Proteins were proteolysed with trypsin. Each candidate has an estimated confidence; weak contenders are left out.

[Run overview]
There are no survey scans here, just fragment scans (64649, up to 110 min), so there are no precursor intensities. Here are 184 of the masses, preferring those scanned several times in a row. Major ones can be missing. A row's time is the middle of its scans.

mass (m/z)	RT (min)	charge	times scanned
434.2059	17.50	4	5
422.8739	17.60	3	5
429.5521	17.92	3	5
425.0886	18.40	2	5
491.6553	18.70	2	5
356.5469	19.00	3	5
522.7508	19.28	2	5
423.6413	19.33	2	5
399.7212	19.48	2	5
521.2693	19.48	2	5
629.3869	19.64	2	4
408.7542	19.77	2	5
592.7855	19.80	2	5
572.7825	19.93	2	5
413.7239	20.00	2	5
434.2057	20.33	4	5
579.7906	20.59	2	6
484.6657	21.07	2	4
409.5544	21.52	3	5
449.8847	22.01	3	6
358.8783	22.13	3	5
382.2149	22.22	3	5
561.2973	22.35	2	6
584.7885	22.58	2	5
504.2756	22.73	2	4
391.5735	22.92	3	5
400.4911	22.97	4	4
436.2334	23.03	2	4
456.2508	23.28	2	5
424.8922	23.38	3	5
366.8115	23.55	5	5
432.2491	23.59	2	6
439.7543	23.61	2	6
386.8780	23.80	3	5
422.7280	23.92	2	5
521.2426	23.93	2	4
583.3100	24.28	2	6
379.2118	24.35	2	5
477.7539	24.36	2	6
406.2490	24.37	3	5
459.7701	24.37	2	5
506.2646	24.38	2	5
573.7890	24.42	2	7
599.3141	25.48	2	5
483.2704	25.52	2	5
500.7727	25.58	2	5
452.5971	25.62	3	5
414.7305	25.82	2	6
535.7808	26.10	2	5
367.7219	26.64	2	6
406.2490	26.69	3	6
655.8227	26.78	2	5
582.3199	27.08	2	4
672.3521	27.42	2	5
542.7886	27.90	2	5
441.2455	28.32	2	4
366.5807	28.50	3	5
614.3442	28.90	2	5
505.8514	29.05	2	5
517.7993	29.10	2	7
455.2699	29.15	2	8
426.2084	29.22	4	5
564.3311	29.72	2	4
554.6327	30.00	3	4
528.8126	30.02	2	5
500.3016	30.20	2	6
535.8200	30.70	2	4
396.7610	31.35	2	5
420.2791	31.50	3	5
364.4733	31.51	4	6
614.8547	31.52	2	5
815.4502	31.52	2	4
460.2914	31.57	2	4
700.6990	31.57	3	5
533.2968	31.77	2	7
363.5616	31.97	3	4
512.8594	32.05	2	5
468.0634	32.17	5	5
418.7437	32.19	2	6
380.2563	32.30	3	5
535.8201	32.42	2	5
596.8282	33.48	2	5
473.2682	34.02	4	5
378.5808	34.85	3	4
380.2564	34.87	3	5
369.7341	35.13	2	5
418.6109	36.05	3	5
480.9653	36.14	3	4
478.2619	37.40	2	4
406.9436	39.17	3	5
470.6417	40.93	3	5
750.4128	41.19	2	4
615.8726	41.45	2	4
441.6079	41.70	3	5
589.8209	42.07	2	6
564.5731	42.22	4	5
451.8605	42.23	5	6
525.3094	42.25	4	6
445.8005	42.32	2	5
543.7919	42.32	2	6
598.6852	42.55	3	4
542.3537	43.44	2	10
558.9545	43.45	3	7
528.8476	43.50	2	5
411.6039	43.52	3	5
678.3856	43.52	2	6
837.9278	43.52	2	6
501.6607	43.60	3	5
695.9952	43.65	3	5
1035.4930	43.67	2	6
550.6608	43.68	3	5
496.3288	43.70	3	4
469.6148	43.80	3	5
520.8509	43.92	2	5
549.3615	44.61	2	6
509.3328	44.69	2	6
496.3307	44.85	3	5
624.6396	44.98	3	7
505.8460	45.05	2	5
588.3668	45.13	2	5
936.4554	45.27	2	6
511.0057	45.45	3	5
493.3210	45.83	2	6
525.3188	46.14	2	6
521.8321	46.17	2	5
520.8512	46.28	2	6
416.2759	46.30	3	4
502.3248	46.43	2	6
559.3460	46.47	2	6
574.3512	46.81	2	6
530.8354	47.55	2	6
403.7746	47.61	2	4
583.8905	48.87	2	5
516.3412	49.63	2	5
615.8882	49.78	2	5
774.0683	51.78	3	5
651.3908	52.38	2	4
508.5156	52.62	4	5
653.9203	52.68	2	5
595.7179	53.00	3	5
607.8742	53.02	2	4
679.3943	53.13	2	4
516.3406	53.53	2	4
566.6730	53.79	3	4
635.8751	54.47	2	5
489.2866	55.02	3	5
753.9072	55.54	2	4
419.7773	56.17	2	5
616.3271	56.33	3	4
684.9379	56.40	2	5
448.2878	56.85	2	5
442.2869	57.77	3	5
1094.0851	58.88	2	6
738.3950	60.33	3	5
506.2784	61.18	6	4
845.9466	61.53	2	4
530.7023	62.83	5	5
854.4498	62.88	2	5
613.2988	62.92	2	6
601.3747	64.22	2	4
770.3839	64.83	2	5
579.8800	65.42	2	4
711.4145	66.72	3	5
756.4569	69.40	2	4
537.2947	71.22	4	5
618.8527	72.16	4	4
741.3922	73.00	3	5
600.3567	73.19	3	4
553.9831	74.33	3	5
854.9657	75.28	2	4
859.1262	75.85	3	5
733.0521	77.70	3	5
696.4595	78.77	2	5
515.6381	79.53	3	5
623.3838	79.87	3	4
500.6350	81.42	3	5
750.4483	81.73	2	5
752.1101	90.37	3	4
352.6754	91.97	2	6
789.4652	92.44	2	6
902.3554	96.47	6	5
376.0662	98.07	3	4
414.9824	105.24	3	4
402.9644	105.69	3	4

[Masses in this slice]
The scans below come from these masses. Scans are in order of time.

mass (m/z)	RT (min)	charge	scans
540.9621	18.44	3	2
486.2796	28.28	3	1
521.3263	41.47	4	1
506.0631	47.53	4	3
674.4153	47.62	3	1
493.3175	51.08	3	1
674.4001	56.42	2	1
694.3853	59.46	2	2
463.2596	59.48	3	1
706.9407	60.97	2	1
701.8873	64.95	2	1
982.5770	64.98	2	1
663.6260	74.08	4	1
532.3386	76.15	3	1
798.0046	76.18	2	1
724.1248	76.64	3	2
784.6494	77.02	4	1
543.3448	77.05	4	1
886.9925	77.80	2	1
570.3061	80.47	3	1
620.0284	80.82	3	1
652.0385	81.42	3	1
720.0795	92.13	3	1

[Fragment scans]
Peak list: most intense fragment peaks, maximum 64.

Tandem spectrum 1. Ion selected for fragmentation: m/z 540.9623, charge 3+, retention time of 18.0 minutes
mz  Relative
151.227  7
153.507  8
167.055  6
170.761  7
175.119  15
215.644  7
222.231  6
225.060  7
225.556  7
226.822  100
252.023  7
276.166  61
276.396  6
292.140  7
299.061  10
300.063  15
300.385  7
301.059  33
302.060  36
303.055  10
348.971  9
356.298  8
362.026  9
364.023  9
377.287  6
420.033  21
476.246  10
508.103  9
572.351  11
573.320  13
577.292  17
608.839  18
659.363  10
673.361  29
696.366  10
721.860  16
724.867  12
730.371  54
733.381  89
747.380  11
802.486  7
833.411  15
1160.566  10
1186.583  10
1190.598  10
Candidate: (tmtpro)-RQAQQQTAETR
Estimated confidence: almost certain, 99%
Ion assignments:
* 276.166 = y2
* 673.361 = b9 2+
* 608.839 = b8 2+
* 577.292 = y5
* 175.119 = y1
* 833.411 = y7
* 573.320 = b7 2+
* 572.351 = b2-NH3
* 1160.566 = y10
* 476.246 = y4

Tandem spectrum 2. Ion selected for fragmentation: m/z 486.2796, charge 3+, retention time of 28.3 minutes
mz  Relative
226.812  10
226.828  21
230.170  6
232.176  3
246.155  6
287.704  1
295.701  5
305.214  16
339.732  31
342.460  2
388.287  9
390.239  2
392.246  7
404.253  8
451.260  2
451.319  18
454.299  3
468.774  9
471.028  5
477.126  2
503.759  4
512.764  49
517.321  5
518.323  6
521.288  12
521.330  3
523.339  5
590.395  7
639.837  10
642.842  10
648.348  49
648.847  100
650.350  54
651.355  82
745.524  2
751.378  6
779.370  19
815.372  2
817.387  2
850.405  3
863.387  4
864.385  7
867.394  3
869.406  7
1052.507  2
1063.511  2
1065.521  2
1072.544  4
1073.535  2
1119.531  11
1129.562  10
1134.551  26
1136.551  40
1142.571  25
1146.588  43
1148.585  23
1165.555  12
Candidate: (tmtpro)-SEEEARK(tmtpro)
Estimated confidence: highly likely, 90%
Ion assignments:
* 339.732 = y3 2+
* 779.370 = b4
* 451.319 = y1
* 305.214 = whole tag
* 521.288 = b2
* 468.774 = y5 2+
* 404.253 = y4 2+
* 392.246 = b1
* 590.395 = y2-NH3
* 751.378 = a4
* 295.701 = y2-NH3 2+
* 503.759 = b6 2+
* 850.405 = b5

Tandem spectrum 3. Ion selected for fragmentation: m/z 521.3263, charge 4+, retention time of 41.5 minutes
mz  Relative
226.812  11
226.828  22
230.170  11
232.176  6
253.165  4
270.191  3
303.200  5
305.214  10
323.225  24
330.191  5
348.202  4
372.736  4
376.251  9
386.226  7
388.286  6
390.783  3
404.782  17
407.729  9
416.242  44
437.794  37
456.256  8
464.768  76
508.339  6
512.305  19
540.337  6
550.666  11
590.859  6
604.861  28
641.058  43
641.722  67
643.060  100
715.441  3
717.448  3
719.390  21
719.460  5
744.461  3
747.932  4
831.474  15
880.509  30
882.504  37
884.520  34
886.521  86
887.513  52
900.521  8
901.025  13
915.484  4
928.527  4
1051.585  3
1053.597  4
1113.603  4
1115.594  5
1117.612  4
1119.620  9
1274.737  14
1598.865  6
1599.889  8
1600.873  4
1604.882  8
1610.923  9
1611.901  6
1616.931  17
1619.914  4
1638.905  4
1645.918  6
Candidate: (tmtpro)-AK(tmtpro)PSSEIRPGK(tmtpro)
Estimated confidence: highly likely, 90%
Ion assignments:
* 437.794 = y5 2+
* 604.861 = b6 2+
* 404.782 = b2 2+
* 1274.737 = y9
* 305.214 = whole tag
* 376.251 = b1
* 508.339 = y2
* 540.337 = b5 2+
* 303.200 = y3 2+
* 372.736 = y4-NH3 2+
* 744.461 = y4-NH3

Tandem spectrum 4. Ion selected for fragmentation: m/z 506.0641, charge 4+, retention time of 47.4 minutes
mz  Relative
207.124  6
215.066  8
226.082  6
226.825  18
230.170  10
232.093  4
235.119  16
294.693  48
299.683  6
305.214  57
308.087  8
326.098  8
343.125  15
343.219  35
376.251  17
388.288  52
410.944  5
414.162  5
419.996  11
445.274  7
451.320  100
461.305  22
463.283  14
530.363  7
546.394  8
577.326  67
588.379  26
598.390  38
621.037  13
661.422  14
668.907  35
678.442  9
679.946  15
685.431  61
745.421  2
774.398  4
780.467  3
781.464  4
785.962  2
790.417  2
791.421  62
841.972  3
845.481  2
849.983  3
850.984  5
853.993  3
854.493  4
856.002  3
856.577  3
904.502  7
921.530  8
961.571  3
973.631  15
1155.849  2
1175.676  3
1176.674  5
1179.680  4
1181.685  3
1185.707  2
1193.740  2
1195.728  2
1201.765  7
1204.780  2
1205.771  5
Candidate: (tmtpro)-ASNVDLK(tmtpro)PHK(tmtpro)
Estimated confidence: almost certain, 99%
Ion assignments:
* 451.320 = y1
* 577.326 = b3
* 791.421 = b5
* 685.431 = y3
* 305.214 = whole tag
* 294.693 = y2 2+
* 668.907 = b7 2+
* 343.219 = y3 2+
* 588.379 = y2
* 376.251 = b1
* 235.119 = int. PH
* 463.283 = b2
* 661.422 = int. DLK(tmtpro)
* 546.394 = int. LK(tmtpro)
* 530.363 = int. K(tmtpro)P
* 904.502 = b6
* 445.274 = b2-H2O
* 207.124 = int. PH-CO
* 410.944 = y5 3+
* 774.398 = b5-NH3
* 785.962 = b9 2+

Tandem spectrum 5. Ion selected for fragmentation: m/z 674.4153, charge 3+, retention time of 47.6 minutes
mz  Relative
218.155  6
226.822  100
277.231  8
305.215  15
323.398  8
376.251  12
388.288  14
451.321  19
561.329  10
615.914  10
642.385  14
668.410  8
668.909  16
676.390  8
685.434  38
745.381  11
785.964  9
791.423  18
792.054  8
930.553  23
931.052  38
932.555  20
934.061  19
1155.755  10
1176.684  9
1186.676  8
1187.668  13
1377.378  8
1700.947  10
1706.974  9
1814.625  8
Same neutral mass as scan 4, at another charge and at about the same time. Shared peaks include that scan's b1, b5, b7 2+, b9 2+, y1 and y3.
Candidate: (tmtpro)-ASNVDLK(tmtpro)PHK(tmtpro)
Estimated confidence: almost certain, 99%
Ion assignments:
* 685.434 = y3
* 451.321 = y1
* 791.423 = b5
* 668.909 = b7 2+
* 305.215 = whole tag
* 376.251 = b1
* 615.914 = y5 2+
* 785.964 = b9 2+
* 668.410 = p-H2O 3+
* 676.390 = b4

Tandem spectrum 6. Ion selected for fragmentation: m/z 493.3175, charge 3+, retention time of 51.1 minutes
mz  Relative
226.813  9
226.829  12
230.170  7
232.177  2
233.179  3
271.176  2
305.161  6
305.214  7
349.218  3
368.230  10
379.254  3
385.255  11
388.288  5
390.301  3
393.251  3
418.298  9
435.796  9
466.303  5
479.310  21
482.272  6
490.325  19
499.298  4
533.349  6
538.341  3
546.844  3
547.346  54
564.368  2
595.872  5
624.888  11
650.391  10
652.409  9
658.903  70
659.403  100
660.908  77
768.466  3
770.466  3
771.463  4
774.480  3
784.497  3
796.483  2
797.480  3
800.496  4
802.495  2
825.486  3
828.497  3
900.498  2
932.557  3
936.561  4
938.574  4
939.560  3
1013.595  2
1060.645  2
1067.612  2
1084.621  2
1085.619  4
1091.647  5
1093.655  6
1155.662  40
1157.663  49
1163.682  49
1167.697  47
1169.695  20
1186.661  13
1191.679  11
Candidate: (tmtpro)-LEK(tmtpro)NPLR
Estimated confidence: almost certain, 99%
Ion assignments:
* 547.346 = b2
* 490.325 = b3 2+
* 385.255 = y3
* 368.230 = y3-NH3
* 652.409 = b6 2+
* 418.298 = b1
* 305.214 = whole tag
* 482.272 = y4-NH3
* 595.872 = b5 2+
* 466.303 = y5 2+
* 499.298 = y4
* 390.301 = a1
* 538.341 = b4-H2O 2+
* 271.176 = y2-NH3
* 1060.645 = y6

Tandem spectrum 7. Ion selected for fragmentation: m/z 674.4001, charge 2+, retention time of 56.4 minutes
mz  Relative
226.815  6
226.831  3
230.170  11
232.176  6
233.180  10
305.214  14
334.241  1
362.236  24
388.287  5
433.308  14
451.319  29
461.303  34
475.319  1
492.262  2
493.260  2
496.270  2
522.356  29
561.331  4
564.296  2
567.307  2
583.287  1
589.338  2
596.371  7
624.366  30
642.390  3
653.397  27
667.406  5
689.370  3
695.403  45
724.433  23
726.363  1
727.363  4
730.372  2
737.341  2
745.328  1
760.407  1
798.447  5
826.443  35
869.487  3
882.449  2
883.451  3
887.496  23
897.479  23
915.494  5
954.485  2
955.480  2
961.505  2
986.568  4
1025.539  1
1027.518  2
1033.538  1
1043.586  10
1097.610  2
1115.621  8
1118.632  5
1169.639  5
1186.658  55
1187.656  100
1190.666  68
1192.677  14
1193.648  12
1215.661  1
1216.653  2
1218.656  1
Candidate: (tmtpro)-GVYAMAK(tmtpro)
Estimated confidence: almost certain, 99%
Ion assignments:
* 695.403 = b4
* 826.443 = b5
* 461.303 = b2
* 624.366 = b3
* 451.319 = y1
* 522.356 = y2
* 653.397 = y3
* 362.236 = b1
* 897.479 = b6
* 887.496 = y5
* 724.433 = y4
* 433.308 = a2
* 305.214 = whole tag
* 596.371 = a3
* 667.406 = a4
* 798.447 = a5
* 986.568 = y6
* 869.487 = a6
* 334.241 = a1

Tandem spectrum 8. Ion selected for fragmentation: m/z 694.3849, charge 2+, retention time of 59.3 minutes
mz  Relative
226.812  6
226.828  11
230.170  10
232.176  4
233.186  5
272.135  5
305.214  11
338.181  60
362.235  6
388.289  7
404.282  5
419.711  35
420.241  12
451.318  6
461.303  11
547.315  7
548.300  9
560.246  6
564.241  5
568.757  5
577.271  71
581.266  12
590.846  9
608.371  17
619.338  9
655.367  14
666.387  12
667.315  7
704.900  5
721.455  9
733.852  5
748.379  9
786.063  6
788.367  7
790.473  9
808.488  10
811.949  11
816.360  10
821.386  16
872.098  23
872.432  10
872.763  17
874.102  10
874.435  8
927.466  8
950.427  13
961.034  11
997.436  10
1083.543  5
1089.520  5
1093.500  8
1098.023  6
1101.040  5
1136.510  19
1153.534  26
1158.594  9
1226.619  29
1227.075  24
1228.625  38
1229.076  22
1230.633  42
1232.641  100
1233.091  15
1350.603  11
Candidate: (tmtpro)-GVFISYQNR
Estimated confidence: highly likely, 90%
Ion assignments:
* 608.371 = b3
* 461.303 = b2
* 305.214 = whole tag
* 808.488 = b5
* 790.473 = b5-H2O
* 721.455 = b4
* 927.466 = y7
* 667.315 = y5
* 362.235 = b1
* 272.135 = y2-NH3
Probably mixed in: (tmtpro)-DQAEK(tmtpro)EVVDWETRNEYR (4+), giving y2 338.181, b2 548.300, y4 581.266, b3 619.338, b4 748.379, y8 1153.534

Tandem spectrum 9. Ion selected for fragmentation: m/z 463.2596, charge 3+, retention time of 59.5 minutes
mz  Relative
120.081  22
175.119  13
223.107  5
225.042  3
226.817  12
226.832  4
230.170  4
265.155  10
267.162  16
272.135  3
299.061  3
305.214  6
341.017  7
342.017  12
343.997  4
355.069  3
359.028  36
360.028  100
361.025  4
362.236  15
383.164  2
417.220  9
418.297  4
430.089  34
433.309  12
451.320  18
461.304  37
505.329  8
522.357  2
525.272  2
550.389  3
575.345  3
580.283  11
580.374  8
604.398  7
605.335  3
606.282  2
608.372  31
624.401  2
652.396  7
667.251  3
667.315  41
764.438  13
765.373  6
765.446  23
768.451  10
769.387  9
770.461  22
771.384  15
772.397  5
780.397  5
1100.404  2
Same neutral mass as scan 8, in a different charge state and at about the same time. Shared peaks include that scan's b1, b2, b3 and y5.
Candidate: (tmtpro)-GVFISYQNR
Estimated confidence: almost certain, 99%
Ion assignments:
* 667.315 = y5
* 461.304 = b2
* 608.372 = b3
* 120.081 = Imm-F
* 362.236 = b1
* 175.119 = y1
* 433.309 = a2
* 580.283 = y4
* 417.220 = y3
* 580.374 = a3
* 305.214 = whole tag
* 780.397 = y6
* 272.135 = y2-NH3

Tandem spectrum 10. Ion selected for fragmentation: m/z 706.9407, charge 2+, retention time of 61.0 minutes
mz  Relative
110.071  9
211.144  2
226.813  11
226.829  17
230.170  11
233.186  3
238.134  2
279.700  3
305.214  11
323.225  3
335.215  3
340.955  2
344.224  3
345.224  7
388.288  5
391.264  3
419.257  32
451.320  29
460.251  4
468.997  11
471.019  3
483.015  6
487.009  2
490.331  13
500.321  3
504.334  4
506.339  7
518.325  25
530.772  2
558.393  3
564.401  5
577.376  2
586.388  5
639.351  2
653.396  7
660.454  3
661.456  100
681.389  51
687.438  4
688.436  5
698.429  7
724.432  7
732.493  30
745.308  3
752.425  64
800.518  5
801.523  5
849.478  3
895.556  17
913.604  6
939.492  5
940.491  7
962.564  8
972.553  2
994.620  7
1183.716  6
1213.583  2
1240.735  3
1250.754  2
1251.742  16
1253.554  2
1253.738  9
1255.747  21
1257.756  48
Candidate: (tmtpro)-NVYAPLK(tmtpro)
Estimated confidence: almost certain, 99%
Ion assignments:
* 661.456 = y3
* 752.425 = b4
* 681.389 = b3
* 419.257 = b1
* 732.493 = y4
* 451.320 = y1
* 518.325 = b2
* 895.556 = y5
* 490.331 = a2
* 305.214 = whole tag
* 962.564 = b6
* 724.432 = a4
* 994.620 = y6
* 653.396 = a3
* 698.429 = p-NH3 2+
* 564.401 = y2
* 849.478 = b5
* 391.264 = a1
* 211.144 = int. PL

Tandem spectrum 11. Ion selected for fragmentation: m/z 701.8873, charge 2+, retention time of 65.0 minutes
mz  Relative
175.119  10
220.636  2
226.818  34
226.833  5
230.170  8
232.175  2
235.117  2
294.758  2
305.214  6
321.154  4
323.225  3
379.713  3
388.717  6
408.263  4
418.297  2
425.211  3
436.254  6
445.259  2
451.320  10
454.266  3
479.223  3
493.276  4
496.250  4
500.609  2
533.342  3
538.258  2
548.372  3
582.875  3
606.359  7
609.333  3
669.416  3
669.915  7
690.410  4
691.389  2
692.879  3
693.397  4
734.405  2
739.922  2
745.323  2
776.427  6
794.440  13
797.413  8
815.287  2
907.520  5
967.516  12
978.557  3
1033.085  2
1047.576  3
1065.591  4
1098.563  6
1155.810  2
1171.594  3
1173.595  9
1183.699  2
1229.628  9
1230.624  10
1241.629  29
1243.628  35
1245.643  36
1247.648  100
Candidate: (tmtpro)-MGISTIASYR
Estimated confidence: almost certain, 99%
Ion assignments:
* 794.440 = b5
* 967.516 = y9
* 175.119 = y1
* 797.413 = y7
* 606.359 = b3
* 436.254 = b1
* 776.427 = b5-H2O
* 305.214 = whole tag
* 907.520 = b6
* 496.250 = y4
* 408.263 = a1
* 321.154 = y2-NH3
* 493.276 = b2
* 1065.591 = b8
* 693.397 = b4
* 609.333 = y5
* 692.879 = p-H2O 2+
* 1047.576 = b8-H2O
* 978.557 = b7
* 425.211 = y3
* 479.223 = y4-NH3

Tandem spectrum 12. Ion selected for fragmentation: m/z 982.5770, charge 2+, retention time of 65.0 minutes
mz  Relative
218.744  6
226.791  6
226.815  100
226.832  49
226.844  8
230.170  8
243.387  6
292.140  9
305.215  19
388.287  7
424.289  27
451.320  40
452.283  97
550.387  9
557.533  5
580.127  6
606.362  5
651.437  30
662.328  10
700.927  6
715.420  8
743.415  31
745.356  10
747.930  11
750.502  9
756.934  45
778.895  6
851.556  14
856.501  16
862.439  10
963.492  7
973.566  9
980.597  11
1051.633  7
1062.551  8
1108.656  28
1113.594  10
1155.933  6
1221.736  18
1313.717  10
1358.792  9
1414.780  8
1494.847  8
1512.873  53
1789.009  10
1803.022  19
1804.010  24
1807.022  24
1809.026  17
Candidate: (tmtpro)-FPGHLGAETVTVK(tmtpro)
Estimated confidence: almost certain, 99%
Ion assignments:
* 452.283 = b1
* 1512.873 = y12
* 756.934 = y12 2+
* 451.320 = y1
* 743.415 = b4
* 651.437 = y3
* 1108.656 = y8
* 424.289 = a1
* 305.215 = whole tag
* 1221.736 = y9
* 856.501 = b5
* 851.556 = y5
* 980.597 = y6
* 747.930 = y12-H2O 2+
* 1113.594 = b8
* 1313.717 = b10
* 1358.792 = y10
* 292.140 = int. PGH
* 750.502 = y4
* 973.566 = p-H2O 2+
* 550.387 = y2
* 715.420 = a4
* 1494.847 = y12-H2O
* 1414.780 = b11
* 1051.633 = y7
* 606.362 = b3

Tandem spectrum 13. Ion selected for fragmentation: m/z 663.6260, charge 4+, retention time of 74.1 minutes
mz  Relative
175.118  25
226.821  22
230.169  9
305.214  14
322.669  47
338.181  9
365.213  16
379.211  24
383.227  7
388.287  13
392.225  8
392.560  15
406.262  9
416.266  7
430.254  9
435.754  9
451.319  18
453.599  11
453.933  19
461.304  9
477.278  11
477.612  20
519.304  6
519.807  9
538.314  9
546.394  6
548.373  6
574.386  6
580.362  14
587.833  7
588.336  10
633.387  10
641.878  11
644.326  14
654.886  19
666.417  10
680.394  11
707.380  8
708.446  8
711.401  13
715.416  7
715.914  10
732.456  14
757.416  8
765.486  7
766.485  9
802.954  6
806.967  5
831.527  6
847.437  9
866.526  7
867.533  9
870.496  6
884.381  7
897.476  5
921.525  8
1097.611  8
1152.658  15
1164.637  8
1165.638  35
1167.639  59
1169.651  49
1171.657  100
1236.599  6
Candidate: (tmtpro)-HSDIILK(tmtpro)PLDGM(ox)GGASIFR
Estimated confidence: highly likely, 90%
Ion assignments:
* 322.669 = b3 2+
* 1165.638 = b17 2+
* 175.118 = y1
* 379.211 = b4 2+
* 305.214 = whole tag
* 644.326 = b3
* 435.754 = b5 2+
* 847.437 = y9-CH4SO
* 707.380 = y7
* 757.416 = b4
* 708.446 = b7 2+
* 870.496 = b5
* 1236.599 = y12

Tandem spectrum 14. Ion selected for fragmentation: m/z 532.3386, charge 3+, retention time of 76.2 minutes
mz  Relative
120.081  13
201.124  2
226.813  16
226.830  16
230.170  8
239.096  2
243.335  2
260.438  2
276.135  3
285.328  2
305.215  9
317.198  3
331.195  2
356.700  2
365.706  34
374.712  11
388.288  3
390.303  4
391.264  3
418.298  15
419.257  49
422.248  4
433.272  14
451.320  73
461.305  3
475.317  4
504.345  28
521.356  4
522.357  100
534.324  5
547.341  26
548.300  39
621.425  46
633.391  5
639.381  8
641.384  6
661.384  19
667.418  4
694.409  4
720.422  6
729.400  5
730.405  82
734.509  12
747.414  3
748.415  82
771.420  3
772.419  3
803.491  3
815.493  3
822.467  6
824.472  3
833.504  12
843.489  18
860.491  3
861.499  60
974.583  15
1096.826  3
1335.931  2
Candidate: (tmtpro)-QDLSLLVAK(tmtpro)
Estimated confidence: almost certain, 99%
Ion assignments:
* 522.357 = y2
* 748.415 = b4
* 730.405 = b4-H2O
* 451.320 = y1
* 861.499 = b5
* 621.425 = y3
* 548.300 = b2
* 504.345 = y2-H2O
* 661.384 = b3
* 843.489 = b5-H2O
* 974.583 = b6
* 433.272 = b1
* 833.504 = a5
* 734.509 = y4
* 305.215 = whole tag
* 720.422 = a4
* 633.391 = a3
* 201.124 = int. LS

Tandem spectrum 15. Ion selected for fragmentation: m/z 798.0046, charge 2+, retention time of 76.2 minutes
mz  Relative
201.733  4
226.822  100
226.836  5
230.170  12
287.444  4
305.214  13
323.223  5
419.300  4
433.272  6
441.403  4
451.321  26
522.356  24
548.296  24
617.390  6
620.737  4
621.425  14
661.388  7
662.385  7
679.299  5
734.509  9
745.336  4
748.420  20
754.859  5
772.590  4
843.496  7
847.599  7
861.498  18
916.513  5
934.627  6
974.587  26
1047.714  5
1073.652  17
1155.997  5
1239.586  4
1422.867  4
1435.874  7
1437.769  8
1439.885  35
Same neutral mass as scan 14, at another charge and at about the same time. The peaks in common include that scan's b3, b4, b5, b6, y1, y2, y3 and y4.
Candidate: (tmtpro)-QDLSLLVAK(tmtpro)
Estimated confidence: almost certain, 99%
Ion assignments:
* 451.321 = y1
* 974.587 = b6
* 548.296 = b2
* 522.356 = y2
* 748.420 = b4
* 861.498 = b5
* 1073.652 = b7
* 621.425 = y3
* 305.214 = whole tag
* 734.509 = y4
* 843.496 = b5-H2O
* 661.388 = b3
* 847.599 = y5
* 934.627 = y6
* 433.272 = b1
* 1047.714 = y7

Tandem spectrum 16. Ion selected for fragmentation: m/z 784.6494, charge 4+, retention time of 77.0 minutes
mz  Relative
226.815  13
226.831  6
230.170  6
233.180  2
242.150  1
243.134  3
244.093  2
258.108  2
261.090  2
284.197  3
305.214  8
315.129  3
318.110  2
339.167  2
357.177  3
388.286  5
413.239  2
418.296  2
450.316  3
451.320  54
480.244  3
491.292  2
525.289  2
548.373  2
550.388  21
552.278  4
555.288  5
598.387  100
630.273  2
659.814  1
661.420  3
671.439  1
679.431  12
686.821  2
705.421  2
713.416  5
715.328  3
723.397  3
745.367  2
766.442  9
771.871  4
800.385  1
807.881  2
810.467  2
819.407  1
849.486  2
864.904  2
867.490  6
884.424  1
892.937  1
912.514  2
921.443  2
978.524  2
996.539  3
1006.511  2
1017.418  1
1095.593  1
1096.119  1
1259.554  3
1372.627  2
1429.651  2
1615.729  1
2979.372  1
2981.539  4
Candidate: AVIESENSAERDQLLENLQEGMEVK(tmtpro)
Estimated confidence: almost certain, 99%
Ion assignments:
* 451.320 = y1
* 550.388 = y2
* 679.431 = y3
* 305.214 = whole tag
* 867.490 = y5
* 771.871 = b14 2+
* 357.177 = int. DQL
* 996.539 = y6
* 315.129 = int. QEG
* 661.420 = y3-H2O
* 715.328 = b13 2+
* 284.197 = b3
* 810.467 = y4
* 413.239 = b4
* 1429.651 = b13
* 318.110 = int. EGM
* 849.486 = y5-H2O
* 978.524 = y6-H2O
* 884.424 = b16-NH3 2+
* 892.937 = b16 2+
* 819.407 = b15-H2O 2+

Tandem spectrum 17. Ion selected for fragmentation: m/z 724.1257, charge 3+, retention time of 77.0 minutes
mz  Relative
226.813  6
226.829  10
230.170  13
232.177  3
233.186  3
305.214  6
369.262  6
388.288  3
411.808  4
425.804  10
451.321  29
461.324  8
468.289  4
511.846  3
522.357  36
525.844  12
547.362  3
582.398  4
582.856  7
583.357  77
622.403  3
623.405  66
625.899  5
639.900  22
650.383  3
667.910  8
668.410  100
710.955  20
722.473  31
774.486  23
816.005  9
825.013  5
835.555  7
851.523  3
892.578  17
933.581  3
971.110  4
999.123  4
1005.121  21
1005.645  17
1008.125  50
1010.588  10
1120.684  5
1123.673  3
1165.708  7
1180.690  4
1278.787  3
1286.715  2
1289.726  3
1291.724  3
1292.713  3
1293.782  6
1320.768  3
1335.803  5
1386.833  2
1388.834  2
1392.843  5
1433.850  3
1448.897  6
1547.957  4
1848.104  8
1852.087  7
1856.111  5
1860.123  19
Candidate: (tmtpro)-K(tmtpro)IAEDLGLVTAK(tmtpro)
Estimated confidence: almost certain, 99%
Ion assignments:
* 668.410 = b7 2+
* 583.357 = b5 2+
* 623.405 = y3
* 522.357 = y2
* 722.473 = y4
* 451.321 = y1
* 774.486 = b9 2+
* 639.900 = b6 2+
* 892.578 = y6
* 525.844 = b4 2+
* 425.804 = b2 2+
* 816.005 = b10-H2O 2+
* 461.324 = b3 2+
* 1165.708 = b5
* 835.555 = y5
* 1448.897 = b8
* 305.214 = whole tag
* 369.262 = b1 2+
* 825.013 = b10 2+
* 1335.803 = b7
* 1120.684 = y8
* 1547.957 = b9
* 1320.768 = y10
* 1433.850 = y11
* 1278.787 = b6
* 851.523 = b11-H2O 2+

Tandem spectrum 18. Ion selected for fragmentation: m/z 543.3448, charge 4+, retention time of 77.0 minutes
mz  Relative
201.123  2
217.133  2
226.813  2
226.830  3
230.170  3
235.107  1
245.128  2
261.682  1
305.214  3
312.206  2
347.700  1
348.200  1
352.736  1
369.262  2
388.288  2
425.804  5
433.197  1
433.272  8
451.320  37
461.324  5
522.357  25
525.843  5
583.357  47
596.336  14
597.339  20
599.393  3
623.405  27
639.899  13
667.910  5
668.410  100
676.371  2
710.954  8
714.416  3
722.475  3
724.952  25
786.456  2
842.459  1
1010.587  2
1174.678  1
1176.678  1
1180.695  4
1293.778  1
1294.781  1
Same neutral mass as scan 17, in a different charge state and at about the same time. Recurring here: that scan's b4 2+, b5 2+, b6 2+, b7 2+, y1, y2, y3 and y4.
Candidate: (tmtpro)-K(tmtpro)IAEDLGLVTAK(tmtpro)
Estimated confidence: almost certain, 99%
Ion assignments:
* 668.410 = b7 2+
* 583.357 = b5 2+
* 451.320 = y1
* 623.405 = y3
* 522.357 = y2
* 724.952 = b8 2+
* 639.899 = b6 2+
* 425.804 = b2 2+
* 525.843 = b4 2+
* 461.324 = b3 2+
* 722.475 = y4
* 305.214 = whole tag
* 312.206 = y3 2+
* 369.262 = b1 2+
* 201.123 = int. VT
* 261.682 = y2 2+
* 352.736 = y4-H2O 2+

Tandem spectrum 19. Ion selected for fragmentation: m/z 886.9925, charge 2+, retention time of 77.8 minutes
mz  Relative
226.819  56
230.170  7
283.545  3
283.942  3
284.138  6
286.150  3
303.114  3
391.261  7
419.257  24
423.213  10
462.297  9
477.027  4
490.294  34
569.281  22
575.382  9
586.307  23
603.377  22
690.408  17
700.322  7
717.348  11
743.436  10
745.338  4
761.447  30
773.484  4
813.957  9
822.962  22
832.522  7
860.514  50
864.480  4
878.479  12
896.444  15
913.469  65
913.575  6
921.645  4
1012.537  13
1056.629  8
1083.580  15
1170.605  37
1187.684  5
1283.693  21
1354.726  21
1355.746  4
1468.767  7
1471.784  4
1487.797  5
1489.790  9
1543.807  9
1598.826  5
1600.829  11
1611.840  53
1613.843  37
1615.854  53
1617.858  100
Candidate: (tmtpro)-NAISAVPVMPWRQ
Estimated confidence: almost certain, 99%
Ion assignments:
* 913.469 = y7
* 860.514 = b6
* 1170.605 = y10
* 490.294 = b2
* 761.447 = b5
* 419.257 = b1
* 586.307 = y4
* 569.281 = y4-NH3
* 603.377 = b3
* 1354.726 = y12
* 1283.693 = y11
* 690.408 = b4
* 1083.580 = y9
* 896.444 = y7-NH3
* 1012.537 = y8
* 878.479 = p-NH3 2+
* 717.348 = y5
* 743.436 = b5-H2O
* 575.382 = a3
* 813.957 = b12 2+
* 462.297 = a2
* 1056.629 = b8
* 700.322 = y5-NH3
* 832.522 = a6
* 391.261 = a1
* 284.138 = int. PW
* 1187.684 = b9
* 286.150 = y2-NH3

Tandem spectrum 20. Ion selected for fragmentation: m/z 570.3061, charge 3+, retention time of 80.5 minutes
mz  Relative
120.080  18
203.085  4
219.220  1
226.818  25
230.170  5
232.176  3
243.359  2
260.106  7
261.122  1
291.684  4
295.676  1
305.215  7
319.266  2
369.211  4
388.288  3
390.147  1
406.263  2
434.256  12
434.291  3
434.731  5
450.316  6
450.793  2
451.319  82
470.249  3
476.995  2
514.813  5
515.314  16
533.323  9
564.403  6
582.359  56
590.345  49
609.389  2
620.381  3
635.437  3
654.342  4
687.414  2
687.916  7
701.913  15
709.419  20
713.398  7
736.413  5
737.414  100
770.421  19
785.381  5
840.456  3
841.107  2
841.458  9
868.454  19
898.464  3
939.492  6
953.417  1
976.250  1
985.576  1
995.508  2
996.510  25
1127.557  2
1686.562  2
Candidate: (tmtpro)-EVGFMAGMMK(tmtpro)
Estimated confidence: almost certain, 99%
Ion assignments:
* 737.414 = b4
* 451.319 = y1
* 582.359 = y2
* 590.345 = b3
* 996.510 = b7
* 709.419 = a4
* 770.421 = y4
* 868.454 = b5
* 120.080 = Imm-F
* 515.314 = b2-H2O
* 434.256 = b1
* 533.323 = b2
* 841.458 = y5
* 713.398 = y3
* 305.215 = whole tag
* 260.106 = int. MAG
* 939.492 = b6
* 291.684 = y2 2+
* 203.085 = int. MA
* 840.456 = a5
* 434.291 = y1-NH3
* 1127.557 = b8
* 406.263 = a1

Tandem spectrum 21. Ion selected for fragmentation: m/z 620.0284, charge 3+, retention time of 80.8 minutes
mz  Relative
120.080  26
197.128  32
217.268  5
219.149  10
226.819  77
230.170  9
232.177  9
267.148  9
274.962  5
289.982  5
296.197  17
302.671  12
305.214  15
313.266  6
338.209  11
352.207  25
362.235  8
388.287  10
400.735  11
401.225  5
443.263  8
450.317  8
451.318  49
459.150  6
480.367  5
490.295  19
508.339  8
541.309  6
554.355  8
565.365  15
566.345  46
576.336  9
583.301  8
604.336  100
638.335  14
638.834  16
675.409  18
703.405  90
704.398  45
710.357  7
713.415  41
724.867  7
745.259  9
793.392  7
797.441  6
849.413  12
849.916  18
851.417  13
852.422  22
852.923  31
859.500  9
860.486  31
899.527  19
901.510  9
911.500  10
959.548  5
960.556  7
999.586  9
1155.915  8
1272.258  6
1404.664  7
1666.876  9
Candidate: (tmtpro)-GQNVPVVFFN(deam)K(tmtpro)
Estimated confidence: almost certain, 99%
Ion assignments:
* 604.336 = b3
* 703.405 = b4
* 451.318 = y1
* 566.345 = y2
* 713.415 = y3
* 197.128 = int. VP
* 860.486 = y4
* 120.080 = Imm-F
* 899.527 = b6
* 490.295 = b2
* 675.409 = a4
* 296.197 = int. VPV
* 305.214 = whole tag
* 576.336 = a3
* 362.235 = b1
* 443.263 = int. PVVF
* 959.548 = y5

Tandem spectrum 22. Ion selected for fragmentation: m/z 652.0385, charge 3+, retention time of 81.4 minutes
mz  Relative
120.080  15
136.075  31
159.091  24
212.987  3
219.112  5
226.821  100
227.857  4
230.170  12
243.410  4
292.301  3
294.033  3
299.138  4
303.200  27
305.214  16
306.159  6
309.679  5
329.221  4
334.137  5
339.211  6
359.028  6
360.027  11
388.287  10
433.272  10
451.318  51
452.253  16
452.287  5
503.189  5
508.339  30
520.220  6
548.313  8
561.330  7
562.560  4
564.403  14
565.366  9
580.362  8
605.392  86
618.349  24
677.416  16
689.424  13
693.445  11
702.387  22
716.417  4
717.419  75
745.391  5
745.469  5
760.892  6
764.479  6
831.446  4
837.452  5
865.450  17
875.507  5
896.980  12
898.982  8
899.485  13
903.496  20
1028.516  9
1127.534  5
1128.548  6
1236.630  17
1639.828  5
Candidate: (tmtpro)-QQGVWFADLPGK(tmtpro)
Estimated confidence: almost certain, 99%
Ion assignments:
* 605.392 = y3
* 717.419 = b4
* 451.318 = y1
* 508.339 = y2
* 303.200 = y3 2+
* 159.091 = Imm-W
* 618.349 = b3
* 903.496 = b5
* 1236.630 = b8
* 305.214 = whole tag
* 120.080 = Imm-F
* 689.424 = a4
* 433.272 = b1
* 561.330 = b2
* 520.220 = int. WFAD
* 875.507 = a5
* 334.137 = int. FAD
* 219.112 = int. FA
Probably mixed in: (tmtpro)-GWPGYYYAELK(tmtpro) (3+), giving b2 548.313, y2 564.403, y3 693.445, b4 702.387, y4 764.479, b5 865.450, b6 1028.516

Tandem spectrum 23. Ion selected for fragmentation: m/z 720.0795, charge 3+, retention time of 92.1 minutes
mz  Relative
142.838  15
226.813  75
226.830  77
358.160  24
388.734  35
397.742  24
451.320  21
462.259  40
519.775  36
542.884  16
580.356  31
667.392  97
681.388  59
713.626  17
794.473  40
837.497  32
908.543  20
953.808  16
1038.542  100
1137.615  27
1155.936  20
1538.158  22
Candidate: (tmtpro)-GAFTLEDVIAGISEK(tmtpro)
Estimated confidence: almost certain, 99%
Ion assignments:
* 1038.542 = b7
* 667.392 = y3
* 681.388 = b4
* 794.473 = b5
* 837.497 = y5
* 580.356 = y2
* 1137.615 = b8
* 358.160 = int. LED
* 451.320 = y1
* 908.543 = y6

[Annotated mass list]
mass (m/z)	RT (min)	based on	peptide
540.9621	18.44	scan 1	(tmtpro)-RQAQQQTAETR
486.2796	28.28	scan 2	(tmtpro)-SEEEARK(tmtpro)
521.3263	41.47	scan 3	(tmtpro)-AK(tmtpro)PSSEIRPGK(tmtpro)
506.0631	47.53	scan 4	(tmtpro)-ASNVDLK(tmtpro)PHK(tmtpro)
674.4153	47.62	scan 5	(tmtpro)-ASNVDLK(tmtpro)PHK(tmtpro)
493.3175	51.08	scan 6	(tmtpro)-LEK(tmtpro)NPLR
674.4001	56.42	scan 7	(tmtpro)-GVYAMAK(tmtpro)
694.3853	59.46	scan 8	(tmtpro)-GVFISYQNR
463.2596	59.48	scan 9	(tmtpro)-GVFISYQNR
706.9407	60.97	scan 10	(tmtpro)-NVYAPLK(tmtpro)
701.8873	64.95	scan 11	(tmtpro)-MGISTIASYR
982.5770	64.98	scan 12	(tmtpro)-FPGHLGAETVTVK(tmtpro)
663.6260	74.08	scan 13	(tmtpro)-HSDIILK(tmtpro)PLDGM(ox)GGASIFR
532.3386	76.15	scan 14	(tmtpro)-QDLSLLVAK(tmtpro)
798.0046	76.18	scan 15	(tmtpro)-QDLSLLVAK(tmtpro)
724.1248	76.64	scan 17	(tmtpro)-K(tmtpro)IAEDLGLVTAK(tmtpro)
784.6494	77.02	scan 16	AVIESENSAERDQLLENLQEGMEVK(tmtpro)
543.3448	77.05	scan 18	(tmtpro)-K(tmtpro)IAEDLGLVTAK(tmtpro)
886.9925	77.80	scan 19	(tmtpro)-NAISAVPVMPWRQ
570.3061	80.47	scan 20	(tmtpro)-EVGFMAGMMK(tmtpro)
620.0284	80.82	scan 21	(tmtpro)-GQNVPVVFFN(deam)K(tmtpro)
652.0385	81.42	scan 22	(tmtpro)-QQGVWFADLPGK(tmtpro)
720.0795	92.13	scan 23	(tmtpro)-GAFTLEDVIAGISEK(tmtpro)